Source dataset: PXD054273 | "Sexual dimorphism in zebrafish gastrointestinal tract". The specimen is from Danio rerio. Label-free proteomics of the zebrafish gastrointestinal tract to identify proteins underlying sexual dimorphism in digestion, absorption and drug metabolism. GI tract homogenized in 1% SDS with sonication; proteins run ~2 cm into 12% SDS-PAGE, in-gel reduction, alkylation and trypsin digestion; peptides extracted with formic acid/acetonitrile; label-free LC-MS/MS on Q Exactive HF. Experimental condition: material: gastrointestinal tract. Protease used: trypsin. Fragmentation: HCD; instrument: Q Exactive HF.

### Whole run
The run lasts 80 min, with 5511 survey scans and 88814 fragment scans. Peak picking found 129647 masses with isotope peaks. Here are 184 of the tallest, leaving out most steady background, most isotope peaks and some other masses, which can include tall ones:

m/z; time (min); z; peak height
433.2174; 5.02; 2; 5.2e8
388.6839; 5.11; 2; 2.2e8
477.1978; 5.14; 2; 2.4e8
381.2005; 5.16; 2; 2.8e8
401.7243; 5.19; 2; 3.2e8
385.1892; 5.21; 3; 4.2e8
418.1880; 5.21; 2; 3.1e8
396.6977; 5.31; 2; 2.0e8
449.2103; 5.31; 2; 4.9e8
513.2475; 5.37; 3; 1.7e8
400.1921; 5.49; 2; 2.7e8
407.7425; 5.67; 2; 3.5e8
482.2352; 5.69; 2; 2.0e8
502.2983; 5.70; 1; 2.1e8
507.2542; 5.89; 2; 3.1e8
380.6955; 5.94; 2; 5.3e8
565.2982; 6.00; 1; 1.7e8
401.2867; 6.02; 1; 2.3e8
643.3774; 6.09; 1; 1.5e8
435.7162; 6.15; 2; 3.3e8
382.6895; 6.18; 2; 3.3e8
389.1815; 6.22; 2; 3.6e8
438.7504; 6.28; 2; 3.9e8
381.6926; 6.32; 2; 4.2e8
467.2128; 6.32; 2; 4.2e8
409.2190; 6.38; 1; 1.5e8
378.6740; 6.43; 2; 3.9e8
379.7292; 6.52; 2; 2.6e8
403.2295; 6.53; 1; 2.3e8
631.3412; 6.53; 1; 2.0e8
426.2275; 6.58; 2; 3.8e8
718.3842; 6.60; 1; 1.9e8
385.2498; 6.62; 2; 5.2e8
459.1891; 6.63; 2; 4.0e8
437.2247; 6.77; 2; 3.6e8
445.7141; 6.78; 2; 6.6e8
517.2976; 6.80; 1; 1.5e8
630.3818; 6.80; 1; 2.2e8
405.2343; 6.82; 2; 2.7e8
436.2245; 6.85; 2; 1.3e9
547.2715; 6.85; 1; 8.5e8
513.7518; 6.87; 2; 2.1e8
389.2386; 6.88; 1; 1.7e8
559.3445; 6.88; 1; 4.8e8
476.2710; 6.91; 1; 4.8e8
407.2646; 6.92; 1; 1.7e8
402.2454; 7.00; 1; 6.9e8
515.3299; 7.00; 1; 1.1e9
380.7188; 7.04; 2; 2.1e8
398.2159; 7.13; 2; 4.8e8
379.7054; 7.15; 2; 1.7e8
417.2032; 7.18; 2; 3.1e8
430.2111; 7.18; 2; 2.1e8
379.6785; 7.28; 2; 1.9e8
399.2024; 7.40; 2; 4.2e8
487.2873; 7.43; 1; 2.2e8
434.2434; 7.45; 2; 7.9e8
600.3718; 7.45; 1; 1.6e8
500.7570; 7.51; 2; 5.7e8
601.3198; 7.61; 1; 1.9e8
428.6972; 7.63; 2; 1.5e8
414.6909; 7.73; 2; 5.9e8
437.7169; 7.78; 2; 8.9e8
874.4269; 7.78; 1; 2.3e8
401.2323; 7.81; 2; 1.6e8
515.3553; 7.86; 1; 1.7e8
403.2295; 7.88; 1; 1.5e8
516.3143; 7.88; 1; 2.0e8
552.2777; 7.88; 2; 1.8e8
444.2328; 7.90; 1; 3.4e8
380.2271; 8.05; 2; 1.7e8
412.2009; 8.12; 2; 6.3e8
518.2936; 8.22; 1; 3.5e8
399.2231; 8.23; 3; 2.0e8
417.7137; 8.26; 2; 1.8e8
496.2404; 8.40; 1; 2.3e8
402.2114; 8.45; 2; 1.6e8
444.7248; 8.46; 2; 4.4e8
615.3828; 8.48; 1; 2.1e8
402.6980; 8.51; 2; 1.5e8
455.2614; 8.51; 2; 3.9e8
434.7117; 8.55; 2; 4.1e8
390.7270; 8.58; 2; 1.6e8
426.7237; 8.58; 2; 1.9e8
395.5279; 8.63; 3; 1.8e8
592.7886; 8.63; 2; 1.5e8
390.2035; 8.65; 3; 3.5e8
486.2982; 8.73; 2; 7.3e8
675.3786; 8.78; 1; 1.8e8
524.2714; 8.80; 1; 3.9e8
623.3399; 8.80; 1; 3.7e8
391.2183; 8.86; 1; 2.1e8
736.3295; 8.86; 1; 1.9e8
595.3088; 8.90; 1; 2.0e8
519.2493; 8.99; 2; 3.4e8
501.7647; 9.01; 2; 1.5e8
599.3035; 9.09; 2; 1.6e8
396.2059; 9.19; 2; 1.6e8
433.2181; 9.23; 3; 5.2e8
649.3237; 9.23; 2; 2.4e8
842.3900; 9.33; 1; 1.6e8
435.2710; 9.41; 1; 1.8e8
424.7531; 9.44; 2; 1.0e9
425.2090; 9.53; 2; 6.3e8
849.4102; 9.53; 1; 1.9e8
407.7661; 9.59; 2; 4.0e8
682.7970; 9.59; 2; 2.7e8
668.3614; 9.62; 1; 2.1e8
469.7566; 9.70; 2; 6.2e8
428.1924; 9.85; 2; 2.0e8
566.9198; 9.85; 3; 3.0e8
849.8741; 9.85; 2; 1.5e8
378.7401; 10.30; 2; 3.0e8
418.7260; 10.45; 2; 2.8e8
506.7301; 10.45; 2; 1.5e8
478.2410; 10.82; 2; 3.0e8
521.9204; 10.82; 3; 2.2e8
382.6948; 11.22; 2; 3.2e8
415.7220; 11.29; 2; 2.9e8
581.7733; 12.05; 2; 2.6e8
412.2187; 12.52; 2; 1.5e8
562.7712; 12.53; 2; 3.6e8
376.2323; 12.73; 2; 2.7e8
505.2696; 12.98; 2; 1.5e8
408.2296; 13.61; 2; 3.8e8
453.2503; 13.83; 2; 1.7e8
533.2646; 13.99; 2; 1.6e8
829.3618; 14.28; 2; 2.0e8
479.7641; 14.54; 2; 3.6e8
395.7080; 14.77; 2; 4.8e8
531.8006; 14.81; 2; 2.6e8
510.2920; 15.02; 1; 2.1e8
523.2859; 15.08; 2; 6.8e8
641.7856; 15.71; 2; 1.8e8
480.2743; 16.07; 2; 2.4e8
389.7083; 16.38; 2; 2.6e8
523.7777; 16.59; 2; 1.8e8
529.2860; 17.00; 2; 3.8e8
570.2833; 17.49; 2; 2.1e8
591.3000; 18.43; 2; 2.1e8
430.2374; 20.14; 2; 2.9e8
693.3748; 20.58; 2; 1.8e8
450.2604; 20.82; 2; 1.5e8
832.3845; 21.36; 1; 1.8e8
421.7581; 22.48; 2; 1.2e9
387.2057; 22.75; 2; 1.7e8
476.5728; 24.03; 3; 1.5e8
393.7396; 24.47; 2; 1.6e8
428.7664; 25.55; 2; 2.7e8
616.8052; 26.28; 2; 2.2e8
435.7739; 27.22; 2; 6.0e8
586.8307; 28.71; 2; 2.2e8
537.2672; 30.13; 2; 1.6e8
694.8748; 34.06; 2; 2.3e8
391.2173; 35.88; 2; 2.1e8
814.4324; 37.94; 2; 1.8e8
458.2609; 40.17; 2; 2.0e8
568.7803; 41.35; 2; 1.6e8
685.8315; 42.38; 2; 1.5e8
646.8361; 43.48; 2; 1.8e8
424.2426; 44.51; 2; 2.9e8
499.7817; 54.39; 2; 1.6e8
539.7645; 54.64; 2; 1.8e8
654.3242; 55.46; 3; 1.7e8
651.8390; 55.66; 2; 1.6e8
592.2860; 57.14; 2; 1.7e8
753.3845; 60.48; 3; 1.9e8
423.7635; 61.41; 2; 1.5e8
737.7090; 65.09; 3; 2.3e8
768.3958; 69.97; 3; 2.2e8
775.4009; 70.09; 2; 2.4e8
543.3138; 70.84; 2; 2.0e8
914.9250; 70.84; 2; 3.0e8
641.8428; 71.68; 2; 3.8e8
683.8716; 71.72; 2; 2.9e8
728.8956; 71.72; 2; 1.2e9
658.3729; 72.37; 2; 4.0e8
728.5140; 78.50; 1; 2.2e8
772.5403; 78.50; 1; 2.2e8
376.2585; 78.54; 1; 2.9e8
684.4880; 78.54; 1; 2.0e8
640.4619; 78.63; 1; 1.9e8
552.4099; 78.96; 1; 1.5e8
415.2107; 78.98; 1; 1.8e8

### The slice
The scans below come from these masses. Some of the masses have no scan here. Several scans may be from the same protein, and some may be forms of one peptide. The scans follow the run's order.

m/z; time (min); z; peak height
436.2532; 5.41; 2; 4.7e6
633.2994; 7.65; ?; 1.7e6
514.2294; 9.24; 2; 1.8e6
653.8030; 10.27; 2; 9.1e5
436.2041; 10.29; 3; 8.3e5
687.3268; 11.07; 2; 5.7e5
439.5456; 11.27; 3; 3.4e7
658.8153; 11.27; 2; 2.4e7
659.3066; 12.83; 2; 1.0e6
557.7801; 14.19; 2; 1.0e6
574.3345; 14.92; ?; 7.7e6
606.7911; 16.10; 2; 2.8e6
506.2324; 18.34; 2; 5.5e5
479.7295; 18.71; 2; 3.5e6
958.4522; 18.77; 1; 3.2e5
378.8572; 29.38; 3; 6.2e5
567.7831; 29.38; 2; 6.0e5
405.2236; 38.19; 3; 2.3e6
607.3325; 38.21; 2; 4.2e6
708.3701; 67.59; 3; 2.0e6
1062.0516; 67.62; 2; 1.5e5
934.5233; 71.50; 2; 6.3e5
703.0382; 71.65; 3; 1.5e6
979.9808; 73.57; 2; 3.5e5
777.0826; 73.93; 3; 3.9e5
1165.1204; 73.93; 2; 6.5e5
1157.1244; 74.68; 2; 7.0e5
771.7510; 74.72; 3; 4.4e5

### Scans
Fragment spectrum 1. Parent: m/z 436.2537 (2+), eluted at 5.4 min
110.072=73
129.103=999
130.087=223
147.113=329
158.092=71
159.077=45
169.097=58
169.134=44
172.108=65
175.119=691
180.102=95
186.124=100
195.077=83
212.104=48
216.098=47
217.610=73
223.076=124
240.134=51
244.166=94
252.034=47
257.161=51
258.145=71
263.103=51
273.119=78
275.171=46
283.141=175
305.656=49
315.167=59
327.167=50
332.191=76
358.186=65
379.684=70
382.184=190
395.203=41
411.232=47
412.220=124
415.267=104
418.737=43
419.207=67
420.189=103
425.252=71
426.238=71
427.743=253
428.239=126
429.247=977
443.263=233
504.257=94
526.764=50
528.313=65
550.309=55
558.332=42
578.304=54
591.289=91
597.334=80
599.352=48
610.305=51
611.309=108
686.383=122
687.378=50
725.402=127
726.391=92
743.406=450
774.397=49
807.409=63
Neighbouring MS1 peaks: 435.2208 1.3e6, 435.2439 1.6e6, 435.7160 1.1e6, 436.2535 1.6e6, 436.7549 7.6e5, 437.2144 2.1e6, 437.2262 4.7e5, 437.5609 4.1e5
Best hit: KGSAVPGQK (prob. 99%)
From: Serpin B6 (serpinb14, E7EXC4)
Marked peaks:
y1-18 129.103
y1-17 130.087
y1 147.113
SA internal 159.077
b2-17 169.097
b2 186.124
GSA internal 216.098
y2-18 257.161
y2-17 258.145
y2 275.171
PGQ internal 283.141
y3-17 315.167
b4-17 327.167
y3 332.191
y4-18 411.232
y4-17 412.220
a5 415.267
b5-18 425.252
b5-17 426.238
precursor-17^2 427.743
y4 429.247
b5 443.263
y5 528.313
b7 597.334
y6 599.352
y7 686.383
b8 725.402
y8 743.406

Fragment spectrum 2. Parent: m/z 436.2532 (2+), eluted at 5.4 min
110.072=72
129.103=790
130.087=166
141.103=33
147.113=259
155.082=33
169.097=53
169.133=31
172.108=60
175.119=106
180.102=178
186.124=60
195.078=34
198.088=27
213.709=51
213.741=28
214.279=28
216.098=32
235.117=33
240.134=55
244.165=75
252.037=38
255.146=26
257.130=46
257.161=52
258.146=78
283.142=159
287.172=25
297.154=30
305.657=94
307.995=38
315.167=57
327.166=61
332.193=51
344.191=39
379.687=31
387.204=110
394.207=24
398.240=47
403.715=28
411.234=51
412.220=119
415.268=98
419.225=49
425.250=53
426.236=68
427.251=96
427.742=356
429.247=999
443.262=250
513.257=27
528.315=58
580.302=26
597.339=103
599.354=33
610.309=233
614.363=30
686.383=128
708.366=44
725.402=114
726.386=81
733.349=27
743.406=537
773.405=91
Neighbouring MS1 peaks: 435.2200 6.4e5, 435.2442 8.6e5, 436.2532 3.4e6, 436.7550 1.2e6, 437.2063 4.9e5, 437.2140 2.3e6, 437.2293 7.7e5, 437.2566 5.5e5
Same precursor as scan 1 and at about the same time. Shared peaks include scan 1's b8, y1, y3, y4, y5, y6, y7 and y8.
Best hit: KGSAVPGQK (prob. 99%)
From: Serpin B6 (serpinb14, E7EXC4)
Marked peaks:
y1-18 129.103
y1-17 130.087
y1 147.113
PG internal 155.082
b2-17 169.097
b2 186.124
GSA-18 internal 198.088
GSA internal 216.098
b3-18 255.146
y2-18 257.161
y2-17 258.146
PGQ internal 283.142
y3-17 315.167
b4-17 327.166
y3 332.193
b4 344.191
y4-18 411.234
y4-17 412.220
a5 415.268
b5-18 425.250
b5-17 426.236
precursor-18^2 427.251
precursor-17^2 427.742
y4 429.247
b5 443.262
y5 528.315
b7 597.339
y6 599.354
y7 686.383
b8-17 708.366
b8 725.402
y8-17 726.386
y8 743.406

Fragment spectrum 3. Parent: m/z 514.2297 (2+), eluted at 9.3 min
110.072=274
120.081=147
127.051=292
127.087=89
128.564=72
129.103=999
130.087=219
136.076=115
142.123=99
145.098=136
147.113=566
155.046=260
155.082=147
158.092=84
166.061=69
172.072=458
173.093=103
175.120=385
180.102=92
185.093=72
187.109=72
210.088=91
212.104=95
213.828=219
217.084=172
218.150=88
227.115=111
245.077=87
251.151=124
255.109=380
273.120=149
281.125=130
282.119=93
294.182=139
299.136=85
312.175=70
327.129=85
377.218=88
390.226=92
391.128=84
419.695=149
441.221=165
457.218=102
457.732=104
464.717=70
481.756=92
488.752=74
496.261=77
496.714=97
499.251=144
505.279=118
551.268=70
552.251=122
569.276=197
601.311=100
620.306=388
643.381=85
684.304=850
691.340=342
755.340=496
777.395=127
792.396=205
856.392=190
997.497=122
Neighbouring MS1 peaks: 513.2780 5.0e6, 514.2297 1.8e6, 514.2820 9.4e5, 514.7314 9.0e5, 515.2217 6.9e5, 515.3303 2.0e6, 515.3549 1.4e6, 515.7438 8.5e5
Best hit: GNTADQM[+15.9949]FK (prob. 99%)
From: Serpin B6 (serpinb14, E7EXC4)
Marked peaks:
imm(F) 120.081
y1-18 129.103
y1-17 130.087
y1 147.113
b2-17 155.046
b2 172.072
b3-18 255.109
b3 273.120
y2 294.182
b4-17 327.129
y3-64 377.218
DQM[+15.9949] internal 391.128
y7-18^2 419.695
y3 441.221
y4-64 505.279
y4-18 551.268
y4-17 552.251
y4 569.276
y5-64 620.306
y5 684.304
y6-64 691.340
y6 755.340
y7-64 792.396
y7 856.392

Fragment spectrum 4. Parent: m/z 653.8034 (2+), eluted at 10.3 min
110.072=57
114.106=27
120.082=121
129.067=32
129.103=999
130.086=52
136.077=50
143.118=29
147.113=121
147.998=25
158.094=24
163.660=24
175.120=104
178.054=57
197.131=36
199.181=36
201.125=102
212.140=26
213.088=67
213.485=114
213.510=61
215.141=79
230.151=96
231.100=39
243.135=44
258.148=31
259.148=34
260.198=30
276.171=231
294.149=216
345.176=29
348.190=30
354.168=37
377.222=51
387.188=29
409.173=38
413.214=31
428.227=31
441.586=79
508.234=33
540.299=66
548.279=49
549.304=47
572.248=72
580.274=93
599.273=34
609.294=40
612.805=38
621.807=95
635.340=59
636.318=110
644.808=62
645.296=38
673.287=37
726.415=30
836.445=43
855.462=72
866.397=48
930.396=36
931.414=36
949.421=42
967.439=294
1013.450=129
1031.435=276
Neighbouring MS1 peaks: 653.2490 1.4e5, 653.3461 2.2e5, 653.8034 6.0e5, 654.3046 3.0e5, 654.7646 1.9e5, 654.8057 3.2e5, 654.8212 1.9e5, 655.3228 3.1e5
Best hit: FKTEQTYDM[+15.9949]K (prob. 99%)
From: a variant or close relative of Serpin B6 (serpinb14, E7EXC4)
Marked peaks:
imm(F) 120.082
y1-18 129.103
y1-17 130.086
imm(Y) 136.077
y1 147.113
y2-64 230.151
b2-17 259.148
b2 276.171
y2 294.149
y3-64 345.176
b3 377.222
y3 409.173
y4 572.248
y9^2 580.274
y5-64 609.294
precursor-64^2 621.807
precursor-18^2 644.808
precursor-17^2 645.296
y5 673.287
y7-64 866.397
y7 930.396
y8-64 967.439
b8 1013.450
y8 1031.435

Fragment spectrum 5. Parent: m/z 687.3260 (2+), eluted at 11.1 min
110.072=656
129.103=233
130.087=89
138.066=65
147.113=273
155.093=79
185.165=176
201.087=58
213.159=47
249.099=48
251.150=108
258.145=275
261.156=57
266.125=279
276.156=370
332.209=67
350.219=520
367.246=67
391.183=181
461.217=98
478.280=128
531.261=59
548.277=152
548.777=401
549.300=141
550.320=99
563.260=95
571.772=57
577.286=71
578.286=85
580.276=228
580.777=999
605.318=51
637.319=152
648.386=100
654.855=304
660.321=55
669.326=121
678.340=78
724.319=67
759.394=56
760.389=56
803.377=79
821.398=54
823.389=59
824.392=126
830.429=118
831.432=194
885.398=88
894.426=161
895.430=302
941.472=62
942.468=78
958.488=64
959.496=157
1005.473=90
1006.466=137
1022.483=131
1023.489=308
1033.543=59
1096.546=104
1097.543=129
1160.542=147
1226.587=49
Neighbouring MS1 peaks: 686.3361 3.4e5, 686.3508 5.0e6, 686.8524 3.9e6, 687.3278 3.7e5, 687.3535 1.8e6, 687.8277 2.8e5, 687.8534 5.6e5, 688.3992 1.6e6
Best hit: AEEQIH[+57.0215]SNFNK (prob. 35%); else HQREMREEMK (prob. 20%)
From: Serpin B6 (serpinb14, E7EXC4), if the peptide is right
Marked peaks (top candidate):
imm(H) 110.072
y1-18 129.103
y1-17 130.087
y1 147.113
b2 201.087
y2 261.156
y9-18^2 578.286
y6 803.377

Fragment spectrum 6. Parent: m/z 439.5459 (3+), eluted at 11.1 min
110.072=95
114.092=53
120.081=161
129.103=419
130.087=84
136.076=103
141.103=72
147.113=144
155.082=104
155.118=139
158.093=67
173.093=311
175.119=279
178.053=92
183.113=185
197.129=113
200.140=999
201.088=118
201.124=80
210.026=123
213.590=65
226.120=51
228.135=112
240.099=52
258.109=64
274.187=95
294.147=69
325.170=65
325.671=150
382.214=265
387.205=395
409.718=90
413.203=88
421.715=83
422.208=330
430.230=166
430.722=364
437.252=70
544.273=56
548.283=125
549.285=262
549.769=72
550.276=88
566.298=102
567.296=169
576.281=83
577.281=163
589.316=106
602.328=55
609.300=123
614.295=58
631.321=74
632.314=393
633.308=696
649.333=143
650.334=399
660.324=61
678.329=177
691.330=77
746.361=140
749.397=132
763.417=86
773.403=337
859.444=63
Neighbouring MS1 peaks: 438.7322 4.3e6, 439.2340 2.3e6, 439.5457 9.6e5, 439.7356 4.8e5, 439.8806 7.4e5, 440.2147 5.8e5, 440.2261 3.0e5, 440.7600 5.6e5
Best hit: AEEQIHSNFNK (prob. 99%)
From: Serpin B6 (serpinb14, E7EXC4)
Marked peaks:
imm(H) 110.072
imm(F) 120.081
y1-18 129.103
y1-17 130.087
y1 147.113
a2 173.093
b2 201.088
y7-17^2 421.715
y7^2 430.230
y9-18^2 549.769
y5 609.300
y10-18^2 614.295
y6 746.361
y7 859.444

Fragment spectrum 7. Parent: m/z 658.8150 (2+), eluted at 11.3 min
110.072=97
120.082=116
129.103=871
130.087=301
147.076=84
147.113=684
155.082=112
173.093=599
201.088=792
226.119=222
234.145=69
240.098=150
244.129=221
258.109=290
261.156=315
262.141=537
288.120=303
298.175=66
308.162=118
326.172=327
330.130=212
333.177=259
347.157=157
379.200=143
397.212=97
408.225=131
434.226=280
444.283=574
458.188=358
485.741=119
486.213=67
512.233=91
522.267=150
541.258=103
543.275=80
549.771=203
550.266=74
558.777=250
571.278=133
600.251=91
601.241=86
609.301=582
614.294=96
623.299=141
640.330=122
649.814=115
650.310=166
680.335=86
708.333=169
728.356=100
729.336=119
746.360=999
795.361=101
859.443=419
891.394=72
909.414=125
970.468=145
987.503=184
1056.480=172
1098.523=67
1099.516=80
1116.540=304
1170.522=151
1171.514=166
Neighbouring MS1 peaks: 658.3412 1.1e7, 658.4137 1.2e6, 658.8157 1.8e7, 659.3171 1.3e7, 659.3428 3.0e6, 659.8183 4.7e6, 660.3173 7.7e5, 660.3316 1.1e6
Same neutral mass as scan 6, in a different charge state and at about the same time. The peaks in common include that scan's b2, y1, y5, y6 and y7.
Best hit: AEEQIHSNFNK (prob. 99%)
From: Serpin B6 (serpinb14, E7EXC4)
Marked peaks:
imm(H) 110.072
imm(F) 120.082
y1-18 129.103
y1-17 130.087
y1 147.113
a2 173.093
b2 201.088
EQ-18 internal 240.098
y2-17 244.129
EQ internal 258.109
y2 261.156
b3 330.130
y3 408.225
b4 458.188
y8-17^2 485.741
HSNF internal 486.213
y4 522.267
a5 543.275
y9-18^2 549.771
y9-17^2 550.266
y9^2 558.777
b5 571.278
y5 609.301
y10-18^2 614.294
y10^2 623.299
precursor-18^2 649.814
precursor-18^2 13C 650.310
a6 680.335
b6 708.333
y6-18 728.356
y6-17 729.336
y6 746.360
b7 795.361
y7 859.443
b8-18 891.394
b8 909.414
y8-17 970.468
y8 987.503
b9 1056.480
y9-17 1099.516
y9 1116.540
b10 1170.522

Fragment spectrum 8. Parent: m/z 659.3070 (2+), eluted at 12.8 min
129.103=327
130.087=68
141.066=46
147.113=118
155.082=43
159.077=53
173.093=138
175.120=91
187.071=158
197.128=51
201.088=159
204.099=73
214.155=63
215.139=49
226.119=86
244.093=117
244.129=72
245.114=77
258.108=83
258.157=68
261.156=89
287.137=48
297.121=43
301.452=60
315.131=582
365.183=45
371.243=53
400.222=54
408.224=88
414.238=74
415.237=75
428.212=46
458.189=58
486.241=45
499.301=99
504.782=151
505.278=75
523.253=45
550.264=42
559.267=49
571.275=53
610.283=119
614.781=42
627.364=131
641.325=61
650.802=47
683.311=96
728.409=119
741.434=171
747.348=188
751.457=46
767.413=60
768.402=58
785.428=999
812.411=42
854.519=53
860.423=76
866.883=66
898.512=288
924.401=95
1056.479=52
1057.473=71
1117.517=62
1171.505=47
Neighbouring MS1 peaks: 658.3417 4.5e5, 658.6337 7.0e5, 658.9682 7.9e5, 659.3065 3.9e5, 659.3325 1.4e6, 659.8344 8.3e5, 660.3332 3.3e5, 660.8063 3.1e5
Best hit: AEEQIHSS[+27.9949]FNK (prob. 80%); else AEEQIHS[+27.9949]SFNK (prob. 10%)
From: a variant or close relative of Serpin B6 (serpinb14, E7EXC4)
Marked peaks (top candidate):
y1-18 129.103
y1-17 130.087
y1 147.113
a2 173.093
b2 201.088
y2-17 244.129
y2 261.156
y3 408.224
b4 458.189
y8-17^2 486.241
y4 523.253
y9-18^2 550.264
y9^2 559.267
b5 571.275
y5 610.283
y10-18^2 614.781
precursor-17^2 650.802
y6 747.348
y7 860.423
b9 1057.473
y9 1117.517
b10 1171.505

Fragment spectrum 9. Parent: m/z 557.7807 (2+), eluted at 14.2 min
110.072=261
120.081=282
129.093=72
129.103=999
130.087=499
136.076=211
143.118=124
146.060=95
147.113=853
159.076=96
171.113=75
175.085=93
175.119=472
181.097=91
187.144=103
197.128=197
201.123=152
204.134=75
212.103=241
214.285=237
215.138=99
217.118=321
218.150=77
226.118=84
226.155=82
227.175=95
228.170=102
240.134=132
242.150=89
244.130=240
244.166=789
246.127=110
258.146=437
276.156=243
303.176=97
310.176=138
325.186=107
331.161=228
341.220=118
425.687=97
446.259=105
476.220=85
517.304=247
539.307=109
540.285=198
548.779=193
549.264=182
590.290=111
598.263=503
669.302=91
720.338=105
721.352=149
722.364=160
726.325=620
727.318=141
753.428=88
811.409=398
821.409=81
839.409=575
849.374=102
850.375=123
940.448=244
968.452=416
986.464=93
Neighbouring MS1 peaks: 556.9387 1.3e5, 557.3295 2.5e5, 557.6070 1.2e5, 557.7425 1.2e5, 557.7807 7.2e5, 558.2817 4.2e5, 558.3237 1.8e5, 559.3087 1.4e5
Best hit: RYYDAGLEK (prob. 80%)
From: a variant or close relative of Serpin B6 (serpinb14, E7EXC4), if the peptide is right
Marked peaks:
y1-18 129.103
y1-17 130.087
imm(Y) 136.076
y1 147.113
AGL internal 242.150
y2-18 258.146
y2 276.156
y4 446.259
b8-17^2 476.220
y5 517.304
precursor-18^2 548.779
precursor-17^2 549.264
b4 598.263
b5 669.302
b6 726.325
a7 811.409
b7-18 821.409
b7 839.409
y8-18 940.448
b8 968.452

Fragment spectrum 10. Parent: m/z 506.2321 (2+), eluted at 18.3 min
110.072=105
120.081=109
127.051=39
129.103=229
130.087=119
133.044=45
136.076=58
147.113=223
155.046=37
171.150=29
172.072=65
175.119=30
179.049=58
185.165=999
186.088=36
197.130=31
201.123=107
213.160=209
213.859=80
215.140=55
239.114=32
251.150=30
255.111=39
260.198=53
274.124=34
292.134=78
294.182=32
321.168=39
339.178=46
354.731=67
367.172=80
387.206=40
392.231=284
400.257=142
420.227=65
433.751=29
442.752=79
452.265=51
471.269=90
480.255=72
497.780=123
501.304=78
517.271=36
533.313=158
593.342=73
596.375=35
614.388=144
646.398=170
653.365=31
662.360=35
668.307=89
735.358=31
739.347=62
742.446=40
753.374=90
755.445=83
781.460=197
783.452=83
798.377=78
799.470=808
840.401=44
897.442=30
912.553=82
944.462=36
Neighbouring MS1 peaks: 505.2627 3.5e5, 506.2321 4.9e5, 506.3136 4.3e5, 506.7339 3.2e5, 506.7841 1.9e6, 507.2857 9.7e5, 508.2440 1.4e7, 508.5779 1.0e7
Compared with scan 3, the neutral mass is about 16.00 Da lighter. The peaks in common include scan 3's b2, y1 and y2. Moved by the same mass: that scan's y5 to 668.307, y6 to 739.347, y7 to 840.401.
Best hit: GNTADQMFK (prob. 90%)
From: Serpin B6 (serpinb14, E7EXC4)
Marked peaks:
imm(F) 120.081
y1-18 129.103
y1-17 130.087
y1 147.113
b2-17 155.046
b2 172.072
b3-18 255.111
y2 294.182
y5 668.307
y6 739.347
y7 840.401
Apparently also in the isolation window: AGTHILC[+57.0215]IK/2 at m/z 506.78, with y2 260.198, b4 367.172, y3 420.227, b5 480.255, y4 533.313, b6 593.342, y5 646.398, b7 753.374, y6 783.452

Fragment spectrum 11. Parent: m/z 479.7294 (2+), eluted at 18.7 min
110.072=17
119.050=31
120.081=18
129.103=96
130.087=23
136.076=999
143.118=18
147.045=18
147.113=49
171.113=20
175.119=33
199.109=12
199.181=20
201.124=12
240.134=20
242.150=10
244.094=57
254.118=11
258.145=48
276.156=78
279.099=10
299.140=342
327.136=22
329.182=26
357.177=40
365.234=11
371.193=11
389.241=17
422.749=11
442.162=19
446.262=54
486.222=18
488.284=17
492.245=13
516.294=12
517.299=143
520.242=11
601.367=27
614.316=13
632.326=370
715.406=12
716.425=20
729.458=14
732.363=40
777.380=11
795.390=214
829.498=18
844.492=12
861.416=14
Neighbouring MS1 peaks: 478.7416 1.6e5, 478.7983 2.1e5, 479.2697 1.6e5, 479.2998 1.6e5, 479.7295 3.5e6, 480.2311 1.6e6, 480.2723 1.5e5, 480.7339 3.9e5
Best hit: YYDAGLEK (prob. 99%)
From: a variant or close relative of Serpin B6 (serpinb14, E7EXC4)
Marked peaks:
y1-18 129.103
y1-17 130.087
imm(Y) 136.076
GL-28 internal 143.118
y1 147.113
GL internal 171.113
AGL internal 242.150
DAG internal 244.094
y2-18 258.145
y2 276.156
YD internal 279.099
a2 299.140
b2 327.136
DAGL internal 357.177
AGLE internal 371.193
y3 389.241
b3 442.162
y4 446.262
y5 517.299
y6-18 614.316
y6 632.326
y7-18 777.380
y7 795.390

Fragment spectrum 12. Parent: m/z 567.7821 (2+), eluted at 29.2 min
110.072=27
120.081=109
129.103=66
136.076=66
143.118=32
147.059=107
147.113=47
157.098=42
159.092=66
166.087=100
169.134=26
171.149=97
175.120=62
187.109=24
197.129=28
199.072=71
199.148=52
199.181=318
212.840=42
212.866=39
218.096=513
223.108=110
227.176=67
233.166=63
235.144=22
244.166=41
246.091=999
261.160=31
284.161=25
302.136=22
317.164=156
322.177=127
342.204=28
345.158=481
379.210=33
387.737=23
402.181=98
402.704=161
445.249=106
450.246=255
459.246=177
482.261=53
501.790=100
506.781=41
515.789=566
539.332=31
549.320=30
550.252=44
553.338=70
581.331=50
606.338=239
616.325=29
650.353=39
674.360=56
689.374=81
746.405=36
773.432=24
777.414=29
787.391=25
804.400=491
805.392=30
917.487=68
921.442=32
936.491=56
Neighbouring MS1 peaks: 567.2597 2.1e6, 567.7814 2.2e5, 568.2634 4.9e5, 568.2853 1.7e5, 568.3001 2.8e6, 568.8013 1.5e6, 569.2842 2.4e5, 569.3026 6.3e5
Best hit: GNWEEKFPK (prob. 90%)
From: a variant or close relative of Serpin B6 (serpinb14, E7EXC4)
Marked peaks:
imm(F) 120.081
y1-18 129.103
y1 147.113
imm(W) 159.092
y2 244.166
y6 777.414

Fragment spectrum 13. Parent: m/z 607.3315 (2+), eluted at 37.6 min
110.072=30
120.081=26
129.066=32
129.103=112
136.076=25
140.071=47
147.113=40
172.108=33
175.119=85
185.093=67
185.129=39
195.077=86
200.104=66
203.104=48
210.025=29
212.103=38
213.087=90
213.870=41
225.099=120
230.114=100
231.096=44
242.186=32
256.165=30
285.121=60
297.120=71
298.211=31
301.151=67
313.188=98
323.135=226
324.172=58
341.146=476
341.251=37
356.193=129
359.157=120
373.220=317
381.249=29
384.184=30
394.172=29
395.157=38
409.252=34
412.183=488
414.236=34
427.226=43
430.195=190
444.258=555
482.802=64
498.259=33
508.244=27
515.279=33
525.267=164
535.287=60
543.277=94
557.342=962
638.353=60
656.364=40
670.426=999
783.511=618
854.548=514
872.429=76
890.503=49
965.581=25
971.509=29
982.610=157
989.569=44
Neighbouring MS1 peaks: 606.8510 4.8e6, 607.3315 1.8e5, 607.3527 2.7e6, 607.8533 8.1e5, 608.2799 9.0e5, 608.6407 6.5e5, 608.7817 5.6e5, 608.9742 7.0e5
Best hit: SHVLELPYAGK (prob. 90%)
From: a variant or close relative of Serpin B6 (serpinb14, E7EXC4)
Marked peaks:
imm(H) 110.072
y1-18 129.103
imm(Y) 136.076
y1 147.113
b2 225.099
y5 535.287
y8 890.503
y9 989.569
Apparently also in the isolation window: ETQALILAPTR/2 at m/z 606.85, with y1 175.119, b2 231.096, b3 359.157, y3 373.220, b4 430.195, y4 444.258, b5 543.277, y5 557.342, b6 656.364, y6 670.426, y7 783.511, y8 854.548, y9 982.610

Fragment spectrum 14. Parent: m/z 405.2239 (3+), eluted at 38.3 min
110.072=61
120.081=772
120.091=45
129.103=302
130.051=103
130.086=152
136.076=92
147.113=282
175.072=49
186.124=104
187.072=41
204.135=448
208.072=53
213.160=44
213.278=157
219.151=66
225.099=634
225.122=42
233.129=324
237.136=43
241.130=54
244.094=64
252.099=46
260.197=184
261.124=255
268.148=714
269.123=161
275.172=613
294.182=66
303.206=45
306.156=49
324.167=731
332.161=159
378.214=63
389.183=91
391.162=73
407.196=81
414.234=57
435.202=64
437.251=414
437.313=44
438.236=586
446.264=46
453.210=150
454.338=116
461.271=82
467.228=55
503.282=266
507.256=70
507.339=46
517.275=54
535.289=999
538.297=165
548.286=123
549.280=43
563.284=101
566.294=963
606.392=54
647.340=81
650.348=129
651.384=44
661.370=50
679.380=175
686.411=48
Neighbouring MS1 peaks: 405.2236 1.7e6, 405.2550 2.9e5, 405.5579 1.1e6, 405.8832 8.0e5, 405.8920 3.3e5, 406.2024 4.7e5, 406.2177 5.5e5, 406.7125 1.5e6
The same neutral mass as scan 13, at another charge. The peaks in common include that scan's b2, y1 and y5.
Best hit: SHVLELPYAGK (prob. 99%)
From: a variant or close relative of Serpin B6 (serpinb14, E7EXC4)
Marked peaks:
imm(H) 110.072
y1-18 129.103
y1-17 130.086
imm(Y) 136.076
y1 147.113
y2-18 186.124
y2 204.135
VL internal 213.160
b2 225.099
PY-28 internal 233.129
HV internal 237.136
PY internal 261.124
y5^2 268.148
y3 275.172
b3-18 306.156
b3 324.167
PYA internal 332.161
PYAG internal 389.183
b4 437.251
y4 438.236
y5 535.289
a5 538.297
b5-18 548.286
b5 566.294
a6 651.384
b6-18 661.370
b6 679.380

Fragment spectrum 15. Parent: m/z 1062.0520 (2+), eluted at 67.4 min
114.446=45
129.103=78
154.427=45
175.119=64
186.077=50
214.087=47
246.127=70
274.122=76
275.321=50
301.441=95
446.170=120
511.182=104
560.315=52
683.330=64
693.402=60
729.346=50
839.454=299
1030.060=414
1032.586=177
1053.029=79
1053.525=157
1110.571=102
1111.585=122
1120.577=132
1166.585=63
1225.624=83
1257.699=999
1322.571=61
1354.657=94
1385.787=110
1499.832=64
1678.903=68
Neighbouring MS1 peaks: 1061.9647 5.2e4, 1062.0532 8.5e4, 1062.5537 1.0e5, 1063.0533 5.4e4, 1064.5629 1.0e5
Best hit: FM[+15.9949]SELNKPGAPYVLSLANR (prob. 90%)
From: Serpin B6 (serpinb14, E7EXC4)
Marked peaks:
y1 175.119
b4 511.182
y5 560.315
y13^2 693.402
precursor-64^2 1030.060
y9 1032.586
precursor-17^2 1053.525
y12 1257.699
y13 1385.787
y14 1499.832

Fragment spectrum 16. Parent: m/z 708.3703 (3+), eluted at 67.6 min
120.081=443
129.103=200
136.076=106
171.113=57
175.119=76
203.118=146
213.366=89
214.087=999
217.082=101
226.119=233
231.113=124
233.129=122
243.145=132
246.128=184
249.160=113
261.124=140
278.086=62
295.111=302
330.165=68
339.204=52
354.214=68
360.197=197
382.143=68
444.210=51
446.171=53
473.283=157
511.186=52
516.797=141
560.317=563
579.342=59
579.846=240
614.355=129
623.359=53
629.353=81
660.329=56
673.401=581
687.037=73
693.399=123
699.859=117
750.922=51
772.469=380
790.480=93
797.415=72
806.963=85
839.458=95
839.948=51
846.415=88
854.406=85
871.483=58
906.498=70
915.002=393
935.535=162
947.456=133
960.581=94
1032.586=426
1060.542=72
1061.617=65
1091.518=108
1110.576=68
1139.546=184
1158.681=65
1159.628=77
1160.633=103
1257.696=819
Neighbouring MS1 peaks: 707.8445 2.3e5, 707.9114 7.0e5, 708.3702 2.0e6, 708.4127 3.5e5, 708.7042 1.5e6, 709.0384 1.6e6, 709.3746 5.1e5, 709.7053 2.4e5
Same neutral mass as scan 15, at another charge and at about the same time. Shared peaks include that scan's b4, y1, y5, y9, y12 and y13^2.
Best hit: FM[+15.9949]SELNKPGAPYVLSLANR (prob. 99%)
From: Serpin B6 (serpinb14, E7EXC4)
Marked peaks:
imm(F) 120.081
imm(Y) 136.076
y1 175.119
SE internal 217.082
PGA internal 226.119
b2-64 231.113
PY-28 internal 233.129
NK internal 243.145
PY internal 261.124
b2 295.111
SEL internal 330.165
KPGA internal 354.214
y3 360.197
b3 382.143
SELN internal 444.210
y4 473.283
b4 511.186
y9^2 516.797
y5 560.317
y12^2 629.353
y6 673.401
precursor-64^3 687.037
y13^2 693.399
y7 772.469
y15^2 806.963
y16^2 871.483
y17^2 915.002
y8 935.535
y9 1032.586
b10 1091.518
y11 1160.633
y12 1257.696

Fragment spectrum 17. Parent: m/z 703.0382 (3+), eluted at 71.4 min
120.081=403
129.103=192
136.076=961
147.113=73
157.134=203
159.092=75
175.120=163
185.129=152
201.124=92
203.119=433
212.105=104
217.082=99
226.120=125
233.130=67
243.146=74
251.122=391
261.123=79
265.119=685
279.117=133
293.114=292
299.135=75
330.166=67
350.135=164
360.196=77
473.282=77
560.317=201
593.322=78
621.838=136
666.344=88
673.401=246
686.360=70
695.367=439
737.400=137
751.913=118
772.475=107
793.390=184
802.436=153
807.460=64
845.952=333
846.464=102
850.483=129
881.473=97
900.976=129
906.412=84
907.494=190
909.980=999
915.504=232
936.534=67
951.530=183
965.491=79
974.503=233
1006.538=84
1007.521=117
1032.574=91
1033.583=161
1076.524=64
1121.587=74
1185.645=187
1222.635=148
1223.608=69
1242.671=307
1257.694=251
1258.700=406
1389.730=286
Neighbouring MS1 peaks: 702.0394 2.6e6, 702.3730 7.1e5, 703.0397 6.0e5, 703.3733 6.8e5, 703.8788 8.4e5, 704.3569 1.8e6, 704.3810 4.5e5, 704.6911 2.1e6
Compared with scan 16, this peptide measures about 16.00 Da lighter. Recurring here: scan 16's y1, y3, y4, y5, y6, y7, y9 and y12. Shifted by that mass: that scan's b2 to 279.117.
Best hit: FMSELNKPGAPYVLSLANR (prob. 98%)
From: Serpin B6 (serpinb14, E7EXC4)
Marked peaks:
imm(F) 120.081
imm(Y) 136.076
y1 175.120
PGA internal 226.120
a2 251.122
b2 279.117
SEL internal 330.166
y3 360.196
y4 473.282
y5 560.317
y6 673.401
y7 772.475
b17-18^2 900.976
b17^2 909.980
y9 1032.574
y12 1257.694

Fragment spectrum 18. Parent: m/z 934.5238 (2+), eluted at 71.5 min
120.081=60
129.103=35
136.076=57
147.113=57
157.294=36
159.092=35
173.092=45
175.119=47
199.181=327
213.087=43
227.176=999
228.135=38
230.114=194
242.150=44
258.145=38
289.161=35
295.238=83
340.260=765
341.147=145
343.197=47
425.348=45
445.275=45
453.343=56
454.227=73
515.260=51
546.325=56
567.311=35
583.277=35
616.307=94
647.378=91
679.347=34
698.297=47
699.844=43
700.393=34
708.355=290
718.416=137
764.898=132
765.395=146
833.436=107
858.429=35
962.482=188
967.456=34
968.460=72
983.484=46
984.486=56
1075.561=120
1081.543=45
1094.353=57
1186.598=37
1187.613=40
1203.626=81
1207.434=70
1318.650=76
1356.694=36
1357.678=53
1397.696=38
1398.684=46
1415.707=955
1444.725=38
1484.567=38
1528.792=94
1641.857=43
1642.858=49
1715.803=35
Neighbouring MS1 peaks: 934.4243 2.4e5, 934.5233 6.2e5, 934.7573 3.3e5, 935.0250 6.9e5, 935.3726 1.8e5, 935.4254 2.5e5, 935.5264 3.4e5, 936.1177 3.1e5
Best hit: LIILPDQIEDATTGLQK (prob. 99%)
From: a variant or close relative of Serpin B6 (serpinb14, E7EXC4)
Marked peaks:
y1-18 129.103
y1 147.113
AT internal 173.092
a2 199.181
PD internal 213.087
b2 227.176
QI internal 242.150
y2-17 258.145
b3 340.260
PDQ internal 341.147
a4 425.348
y4 445.275
b4 453.343
LPDQ internal 454.227
y5 546.325
PDQIE internal 583.277
y6 647.378
PDQIED internal 698.297
y13-17^2 699.844
y7-18 700.393
y13^2 708.355
y7 718.416
y14^2 764.898
y14^2 13C 765.395
y8 833.436
y9 962.482
y10 1075.561
y11-17 1186.598
y11 1203.626
y12 1318.650
y13-18 1397.696
y13-17 1398.684
y13 1415.707
y14 1528.792
y15 1641.857
y15 13C 1642.858

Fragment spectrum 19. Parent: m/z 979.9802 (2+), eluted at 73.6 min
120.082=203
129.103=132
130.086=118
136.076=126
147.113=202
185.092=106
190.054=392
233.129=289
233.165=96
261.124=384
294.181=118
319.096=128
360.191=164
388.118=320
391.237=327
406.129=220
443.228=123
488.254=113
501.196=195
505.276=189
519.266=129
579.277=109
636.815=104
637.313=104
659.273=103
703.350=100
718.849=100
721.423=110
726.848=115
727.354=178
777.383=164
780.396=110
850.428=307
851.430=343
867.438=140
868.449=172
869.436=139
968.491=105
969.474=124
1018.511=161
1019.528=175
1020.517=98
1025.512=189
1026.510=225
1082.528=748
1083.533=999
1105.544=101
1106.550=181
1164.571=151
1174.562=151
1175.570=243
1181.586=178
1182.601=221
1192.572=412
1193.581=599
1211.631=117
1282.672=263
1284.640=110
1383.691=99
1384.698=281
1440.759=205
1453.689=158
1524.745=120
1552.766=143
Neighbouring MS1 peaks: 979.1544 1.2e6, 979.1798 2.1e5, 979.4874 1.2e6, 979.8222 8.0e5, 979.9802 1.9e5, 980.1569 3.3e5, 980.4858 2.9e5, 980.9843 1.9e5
Best hit: [+42.0106]-M[+15.9949]ESLSAANTQFSLNLFK (prob. 99%)
From: Serpin B6 (serpinb14, E7EXC4)
Marked peaks:
imm(F) 120.082
y1-18 129.103
y1-17 130.086
y1 147.113
b1 190.054
y2 294.181
b2 319.096
b3-18 388.118
b3 406.129
b4-18 501.196
b6-18 659.273
y6 721.423
y10 1211.631
y11 1282.672
y13 1440.759
Apparently also in the isolation window: NTFRPSFPASSPYVTTVGGTSFQNPFK/3 at m/z 978.82, with y3 391.237, y4 505.276, b4 519.266, b6 703.350, y7 867.438, b9 1018.511, y9 1025.512, y10 1082.528, b10 1105.544, b11 1192.572, y13 1383.691

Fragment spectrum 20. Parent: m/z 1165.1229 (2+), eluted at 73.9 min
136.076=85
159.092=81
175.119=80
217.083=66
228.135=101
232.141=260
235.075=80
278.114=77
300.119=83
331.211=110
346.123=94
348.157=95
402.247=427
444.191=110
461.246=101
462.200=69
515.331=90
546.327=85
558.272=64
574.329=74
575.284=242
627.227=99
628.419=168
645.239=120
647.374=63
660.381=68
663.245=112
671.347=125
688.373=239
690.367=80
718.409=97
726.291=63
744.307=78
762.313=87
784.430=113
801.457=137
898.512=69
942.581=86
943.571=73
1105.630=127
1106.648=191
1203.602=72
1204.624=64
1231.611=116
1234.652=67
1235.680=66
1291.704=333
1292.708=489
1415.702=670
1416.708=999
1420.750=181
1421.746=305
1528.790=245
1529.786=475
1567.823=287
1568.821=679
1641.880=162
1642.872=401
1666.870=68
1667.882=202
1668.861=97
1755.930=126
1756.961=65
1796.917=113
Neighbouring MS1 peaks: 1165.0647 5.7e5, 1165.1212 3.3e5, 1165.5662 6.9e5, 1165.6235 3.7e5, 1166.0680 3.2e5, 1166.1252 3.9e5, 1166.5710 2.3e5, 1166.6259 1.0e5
Relative to scan 18, this peptide measures about 461.20 Da heavier. Shared peaks include scan 18's y5, y6, y7, y13, y14 and y15. Shifted by that mass: that scan's b2 to 688.373 (b6 here), b3 to 801.457 (b7 here).
Best hit: NLSM[+15.9949]LIILPDQIEDATTGLQK (prob. 99%)
From: a variant or close relative of Serpin B6 (serpinb14, E7EXC4)
Marked peaks:
b2 228.135
LSM[+15.9949] internal 348.157
b4-18 444.191
LSM[+15.9949]L internal 461.246
b4 462.200
y5 546.327
b5 575.284
y6 647.374
a6 660.381
b6-17 671.347
b6 688.373
y7 718.409
b7-17 784.430
b7 801.457
y13 1415.702
y13 13C 1416.708
y14 1528.790
y15 1641.880
Apparently also in the isolation window: STESEEVFEGEYNTVLIAVGR/2 at m/z 1165.07, with y1 175.119, y2 232.141, y3 331.211, y4 402.247, y5 515.331, y6 628.419, b6 663.245, b7 762.313, y9 942.581, y12 1291.704, y13 1420.750, y14 1567.823

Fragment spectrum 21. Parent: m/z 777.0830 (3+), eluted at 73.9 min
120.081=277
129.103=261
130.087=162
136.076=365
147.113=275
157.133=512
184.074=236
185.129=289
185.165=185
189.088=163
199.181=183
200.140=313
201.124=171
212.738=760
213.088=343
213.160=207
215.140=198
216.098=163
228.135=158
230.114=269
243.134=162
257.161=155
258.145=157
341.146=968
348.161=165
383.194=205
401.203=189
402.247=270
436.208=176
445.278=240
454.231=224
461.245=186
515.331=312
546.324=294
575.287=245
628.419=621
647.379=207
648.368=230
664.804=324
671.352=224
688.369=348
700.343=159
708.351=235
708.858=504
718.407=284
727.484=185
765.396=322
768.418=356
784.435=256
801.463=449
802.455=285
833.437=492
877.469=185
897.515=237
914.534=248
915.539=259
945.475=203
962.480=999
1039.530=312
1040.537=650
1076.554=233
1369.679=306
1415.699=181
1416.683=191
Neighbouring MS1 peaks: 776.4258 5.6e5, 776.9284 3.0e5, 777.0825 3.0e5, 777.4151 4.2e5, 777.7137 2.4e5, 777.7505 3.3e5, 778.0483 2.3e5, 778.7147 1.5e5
The same neutral mass as scan 20, in a different charge state and at about the same time. Shared peaks include that scan's b2, b5, b6, b7, y5, y6, y7 and y13.
Best hit: NLSM[+15.9949]LIILPDQIEDATTGLQK (prob. 99%)
From: a variant or close relative of Serpin B6 (serpinb14, E7EXC4)
Marked peaks:
y1-18 129.103
y1-17 130.087
y1 147.113
a2 200.140
b2 228.135
y2-18 257.161
y2-17 258.145
PDQ internal 341.146
LSM[+15.9949] internal 348.161
y4 445.278
LPDQ internal 454.231
LSM[+15.9949]L internal 461.245
y5 546.324
b5 575.287
y6 647.379
b6-17 671.352
b6 688.369
y13^2 708.351
y7 718.407
b7-17 784.435
b7 801.463
y8 833.437
b8-17 897.515
b8 914.534
b8 13C 915.539
y9 962.480
y13 1415.699
Apparently also in the isolation window: STESEEVFEGEYNTVLIAVGR/3 at m/z 777.04, with b2 189.088, y4 402.247, y5 515.331, y6 628.419, y7 727.484

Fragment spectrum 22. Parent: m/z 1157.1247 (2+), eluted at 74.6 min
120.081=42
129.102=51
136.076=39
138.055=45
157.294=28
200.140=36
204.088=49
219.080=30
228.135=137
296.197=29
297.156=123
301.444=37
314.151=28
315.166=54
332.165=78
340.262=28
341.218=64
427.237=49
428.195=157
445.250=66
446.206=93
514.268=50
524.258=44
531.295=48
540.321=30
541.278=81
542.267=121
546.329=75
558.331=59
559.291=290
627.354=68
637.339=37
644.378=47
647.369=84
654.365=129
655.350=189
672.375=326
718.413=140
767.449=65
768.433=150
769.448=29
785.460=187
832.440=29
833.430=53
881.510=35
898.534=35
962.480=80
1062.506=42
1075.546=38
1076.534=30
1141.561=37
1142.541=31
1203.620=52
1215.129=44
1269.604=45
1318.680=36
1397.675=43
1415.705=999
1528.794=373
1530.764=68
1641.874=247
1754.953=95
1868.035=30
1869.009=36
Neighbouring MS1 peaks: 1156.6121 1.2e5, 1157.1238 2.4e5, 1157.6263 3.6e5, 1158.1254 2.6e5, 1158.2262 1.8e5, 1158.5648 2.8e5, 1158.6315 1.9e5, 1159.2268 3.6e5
Against scan 21, the neutral mass is about 15.99 Da lighter. Recurring here: scan 21's b2, y5, y6, y7, y8, y9 and y13. Shifted by that mass: that scan's b5 to 559.291, b6 to 672.375, b7 to 785.460, b8 to 898.534.
Best hit: NLSMLIILPDQIEDATTGLQK (prob. 99%)
From: a variant or close relative of Serpin B6 (serpinb14, E7EXC4)
Marked peaks:
y1-18 129.102
a2 200.140
SM internal 219.080
b2 228.135
b3-18 297.156
LSM-18 internal 314.151
b3 315.166
LSM internal 332.165
LII internal 340.262
b4-18 428.195
LSML internal 445.250
b4 446.206
a5 531.295
b5-18 541.278
b5-17 542.267
y5 546.329
b5 559.291
a6 644.378
y6 647.369
b6-18 654.365
b6-17 655.350
b6 672.375
y7 718.413
b7-18 767.449
b7-17 768.433
b7 785.460
y8 833.430
b8-17 881.510
b8 898.534
y9 962.480
y11 1203.620
y13-18 1397.675
y13 1415.705
y14 1528.794
y15 1641.874
y16 1754.953
y17 1868.035

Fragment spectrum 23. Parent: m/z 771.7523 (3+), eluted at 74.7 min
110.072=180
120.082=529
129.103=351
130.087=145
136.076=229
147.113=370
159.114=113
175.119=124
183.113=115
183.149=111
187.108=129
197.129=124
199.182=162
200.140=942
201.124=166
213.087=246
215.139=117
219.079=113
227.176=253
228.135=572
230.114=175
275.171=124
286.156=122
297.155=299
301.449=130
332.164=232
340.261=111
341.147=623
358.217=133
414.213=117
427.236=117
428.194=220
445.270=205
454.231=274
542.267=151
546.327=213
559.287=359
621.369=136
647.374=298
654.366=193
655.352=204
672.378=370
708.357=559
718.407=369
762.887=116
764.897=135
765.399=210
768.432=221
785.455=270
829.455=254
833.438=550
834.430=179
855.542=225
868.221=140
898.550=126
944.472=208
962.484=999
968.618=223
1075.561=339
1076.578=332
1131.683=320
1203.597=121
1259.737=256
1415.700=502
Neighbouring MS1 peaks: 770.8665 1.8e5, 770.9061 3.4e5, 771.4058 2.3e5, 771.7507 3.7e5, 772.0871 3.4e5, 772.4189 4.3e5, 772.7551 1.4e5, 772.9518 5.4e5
The same neutral mass as scan 22, in a different charge state and at about the same time. Shared peaks include scan 22's b7, b8, y5, y6, y7, y8, y9 and y13.
Best hit: NLSMLIILPDQIEDATTGLQK (prob. 99%)
From: a variant or close relative of Serpin B6 (serpinb14, E7EXC4)
Marked peaks:
y1-18 129.103
y1-17 130.087
y1 147.113
LS-18 internal 183.113
LI-28 internal 199.182
a2 200.140
LS internal 201.124
PD internal 213.087
SM internal 219.079
LI internal 227.176
b2 228.135
y2 275.171
b3-18 297.155
LSM internal 332.164
LII internal 340.261
PDQ internal 341.147
MLI internal 358.217
b4-18 428.194
y4 445.270
LPDQ internal 454.231
b5-17 542.267
y5 546.327
b5 559.287
y6 647.374
b6-18 654.366
b6-17 655.352
b6 672.378
y13^2 708.357
y7 718.407
y14^2 764.897
y14^2 13C 765.399
b7-17 768.432
b7 785.455
y8 833.438
b8 898.550
y9-18 944.472
y9 962.484
y10 1075.561
y13 1415.700

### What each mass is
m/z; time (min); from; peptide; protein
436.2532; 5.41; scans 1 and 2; KGSAVPGQK; serpinb14
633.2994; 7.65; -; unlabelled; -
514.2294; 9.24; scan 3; GNTADQM[+15.9949]FK; serpinb14
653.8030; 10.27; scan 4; FKTEQTYDM[+15.9949]K; a variant or close relative of serpinb14
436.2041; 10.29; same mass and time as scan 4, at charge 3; FKTEQTYDM[+15.9949]K; a variant or close relative of serpinb14
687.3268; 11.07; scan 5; AEEQIH[+57.0215]SNFNK (only a guess); serpinb14, if the peptide is right
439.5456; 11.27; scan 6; AEEQIHSNFNK; serpinb14
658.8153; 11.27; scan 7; AEEQIHSNFNK; serpinb14
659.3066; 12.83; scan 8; AEEQIHSS[+27.9949]FNK (site uncertain); a variant or close relative of serpinb14
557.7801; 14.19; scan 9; RYYDAGLEK (uncertain); a variant or close relative of serpinb14, if the peptide is right
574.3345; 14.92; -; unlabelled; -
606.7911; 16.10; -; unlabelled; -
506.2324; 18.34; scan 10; GNTADQMFK; serpinb14
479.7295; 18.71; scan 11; YYDAGLEK; a variant or close relative of serpinb14
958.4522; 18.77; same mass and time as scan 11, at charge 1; YYDAGLEK; a variant or close relative of serpinb14
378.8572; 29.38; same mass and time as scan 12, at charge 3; GNWEEKFPK; a variant or close relative of serpinb14
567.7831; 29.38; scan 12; GNWEEKFPK; a variant or close relative of serpinb14
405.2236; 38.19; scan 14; SHVLELPYAGK; a variant or close relative of serpinb14
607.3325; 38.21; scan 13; SHVLELPYAGK; a variant or close relative of serpinb14
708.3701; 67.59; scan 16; FM[+15.9949]SELNKPGAPYVLSLANR; serpinb14
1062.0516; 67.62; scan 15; FM[+15.9949]SELNKPGAPYVLSLANR; serpinb14
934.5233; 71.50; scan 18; LIILPDQIEDATTGLQK; a variant or close relative of serpinb14
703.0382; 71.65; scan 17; FMSELNKPGAPYVLSLANR; serpinb14
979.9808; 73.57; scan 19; [+42.0106]-M[+15.9949]ESLSAANTQFSLNLFK; serpinb14
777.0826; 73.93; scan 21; NLSM[+15.9949]LIILPDQIEDATTGLQK; a variant or close relative of serpinb14
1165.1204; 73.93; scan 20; NLSM[+15.9949]LIILPDQIEDATTGLQK; a variant or close relative of serpinb14
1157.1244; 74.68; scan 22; NLSMLIILPDQIEDATTGLQK; a variant or close relative of serpinb14
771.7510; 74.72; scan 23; NLSMLIILPDQIEDATTGLQK; a variant or close relative of serpinb14

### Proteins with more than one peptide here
- Scans 1, 2, 3, 4, 6, 7, 8, 10, 11, 12, 13, 14, 15, 16, 17, 18, 19, 20, 21, 22 and 23: 12 peptides of Serpin B6 (serpinb14, E7EXC4) or of its close relatives. Scans 5 and 9 may belong here too.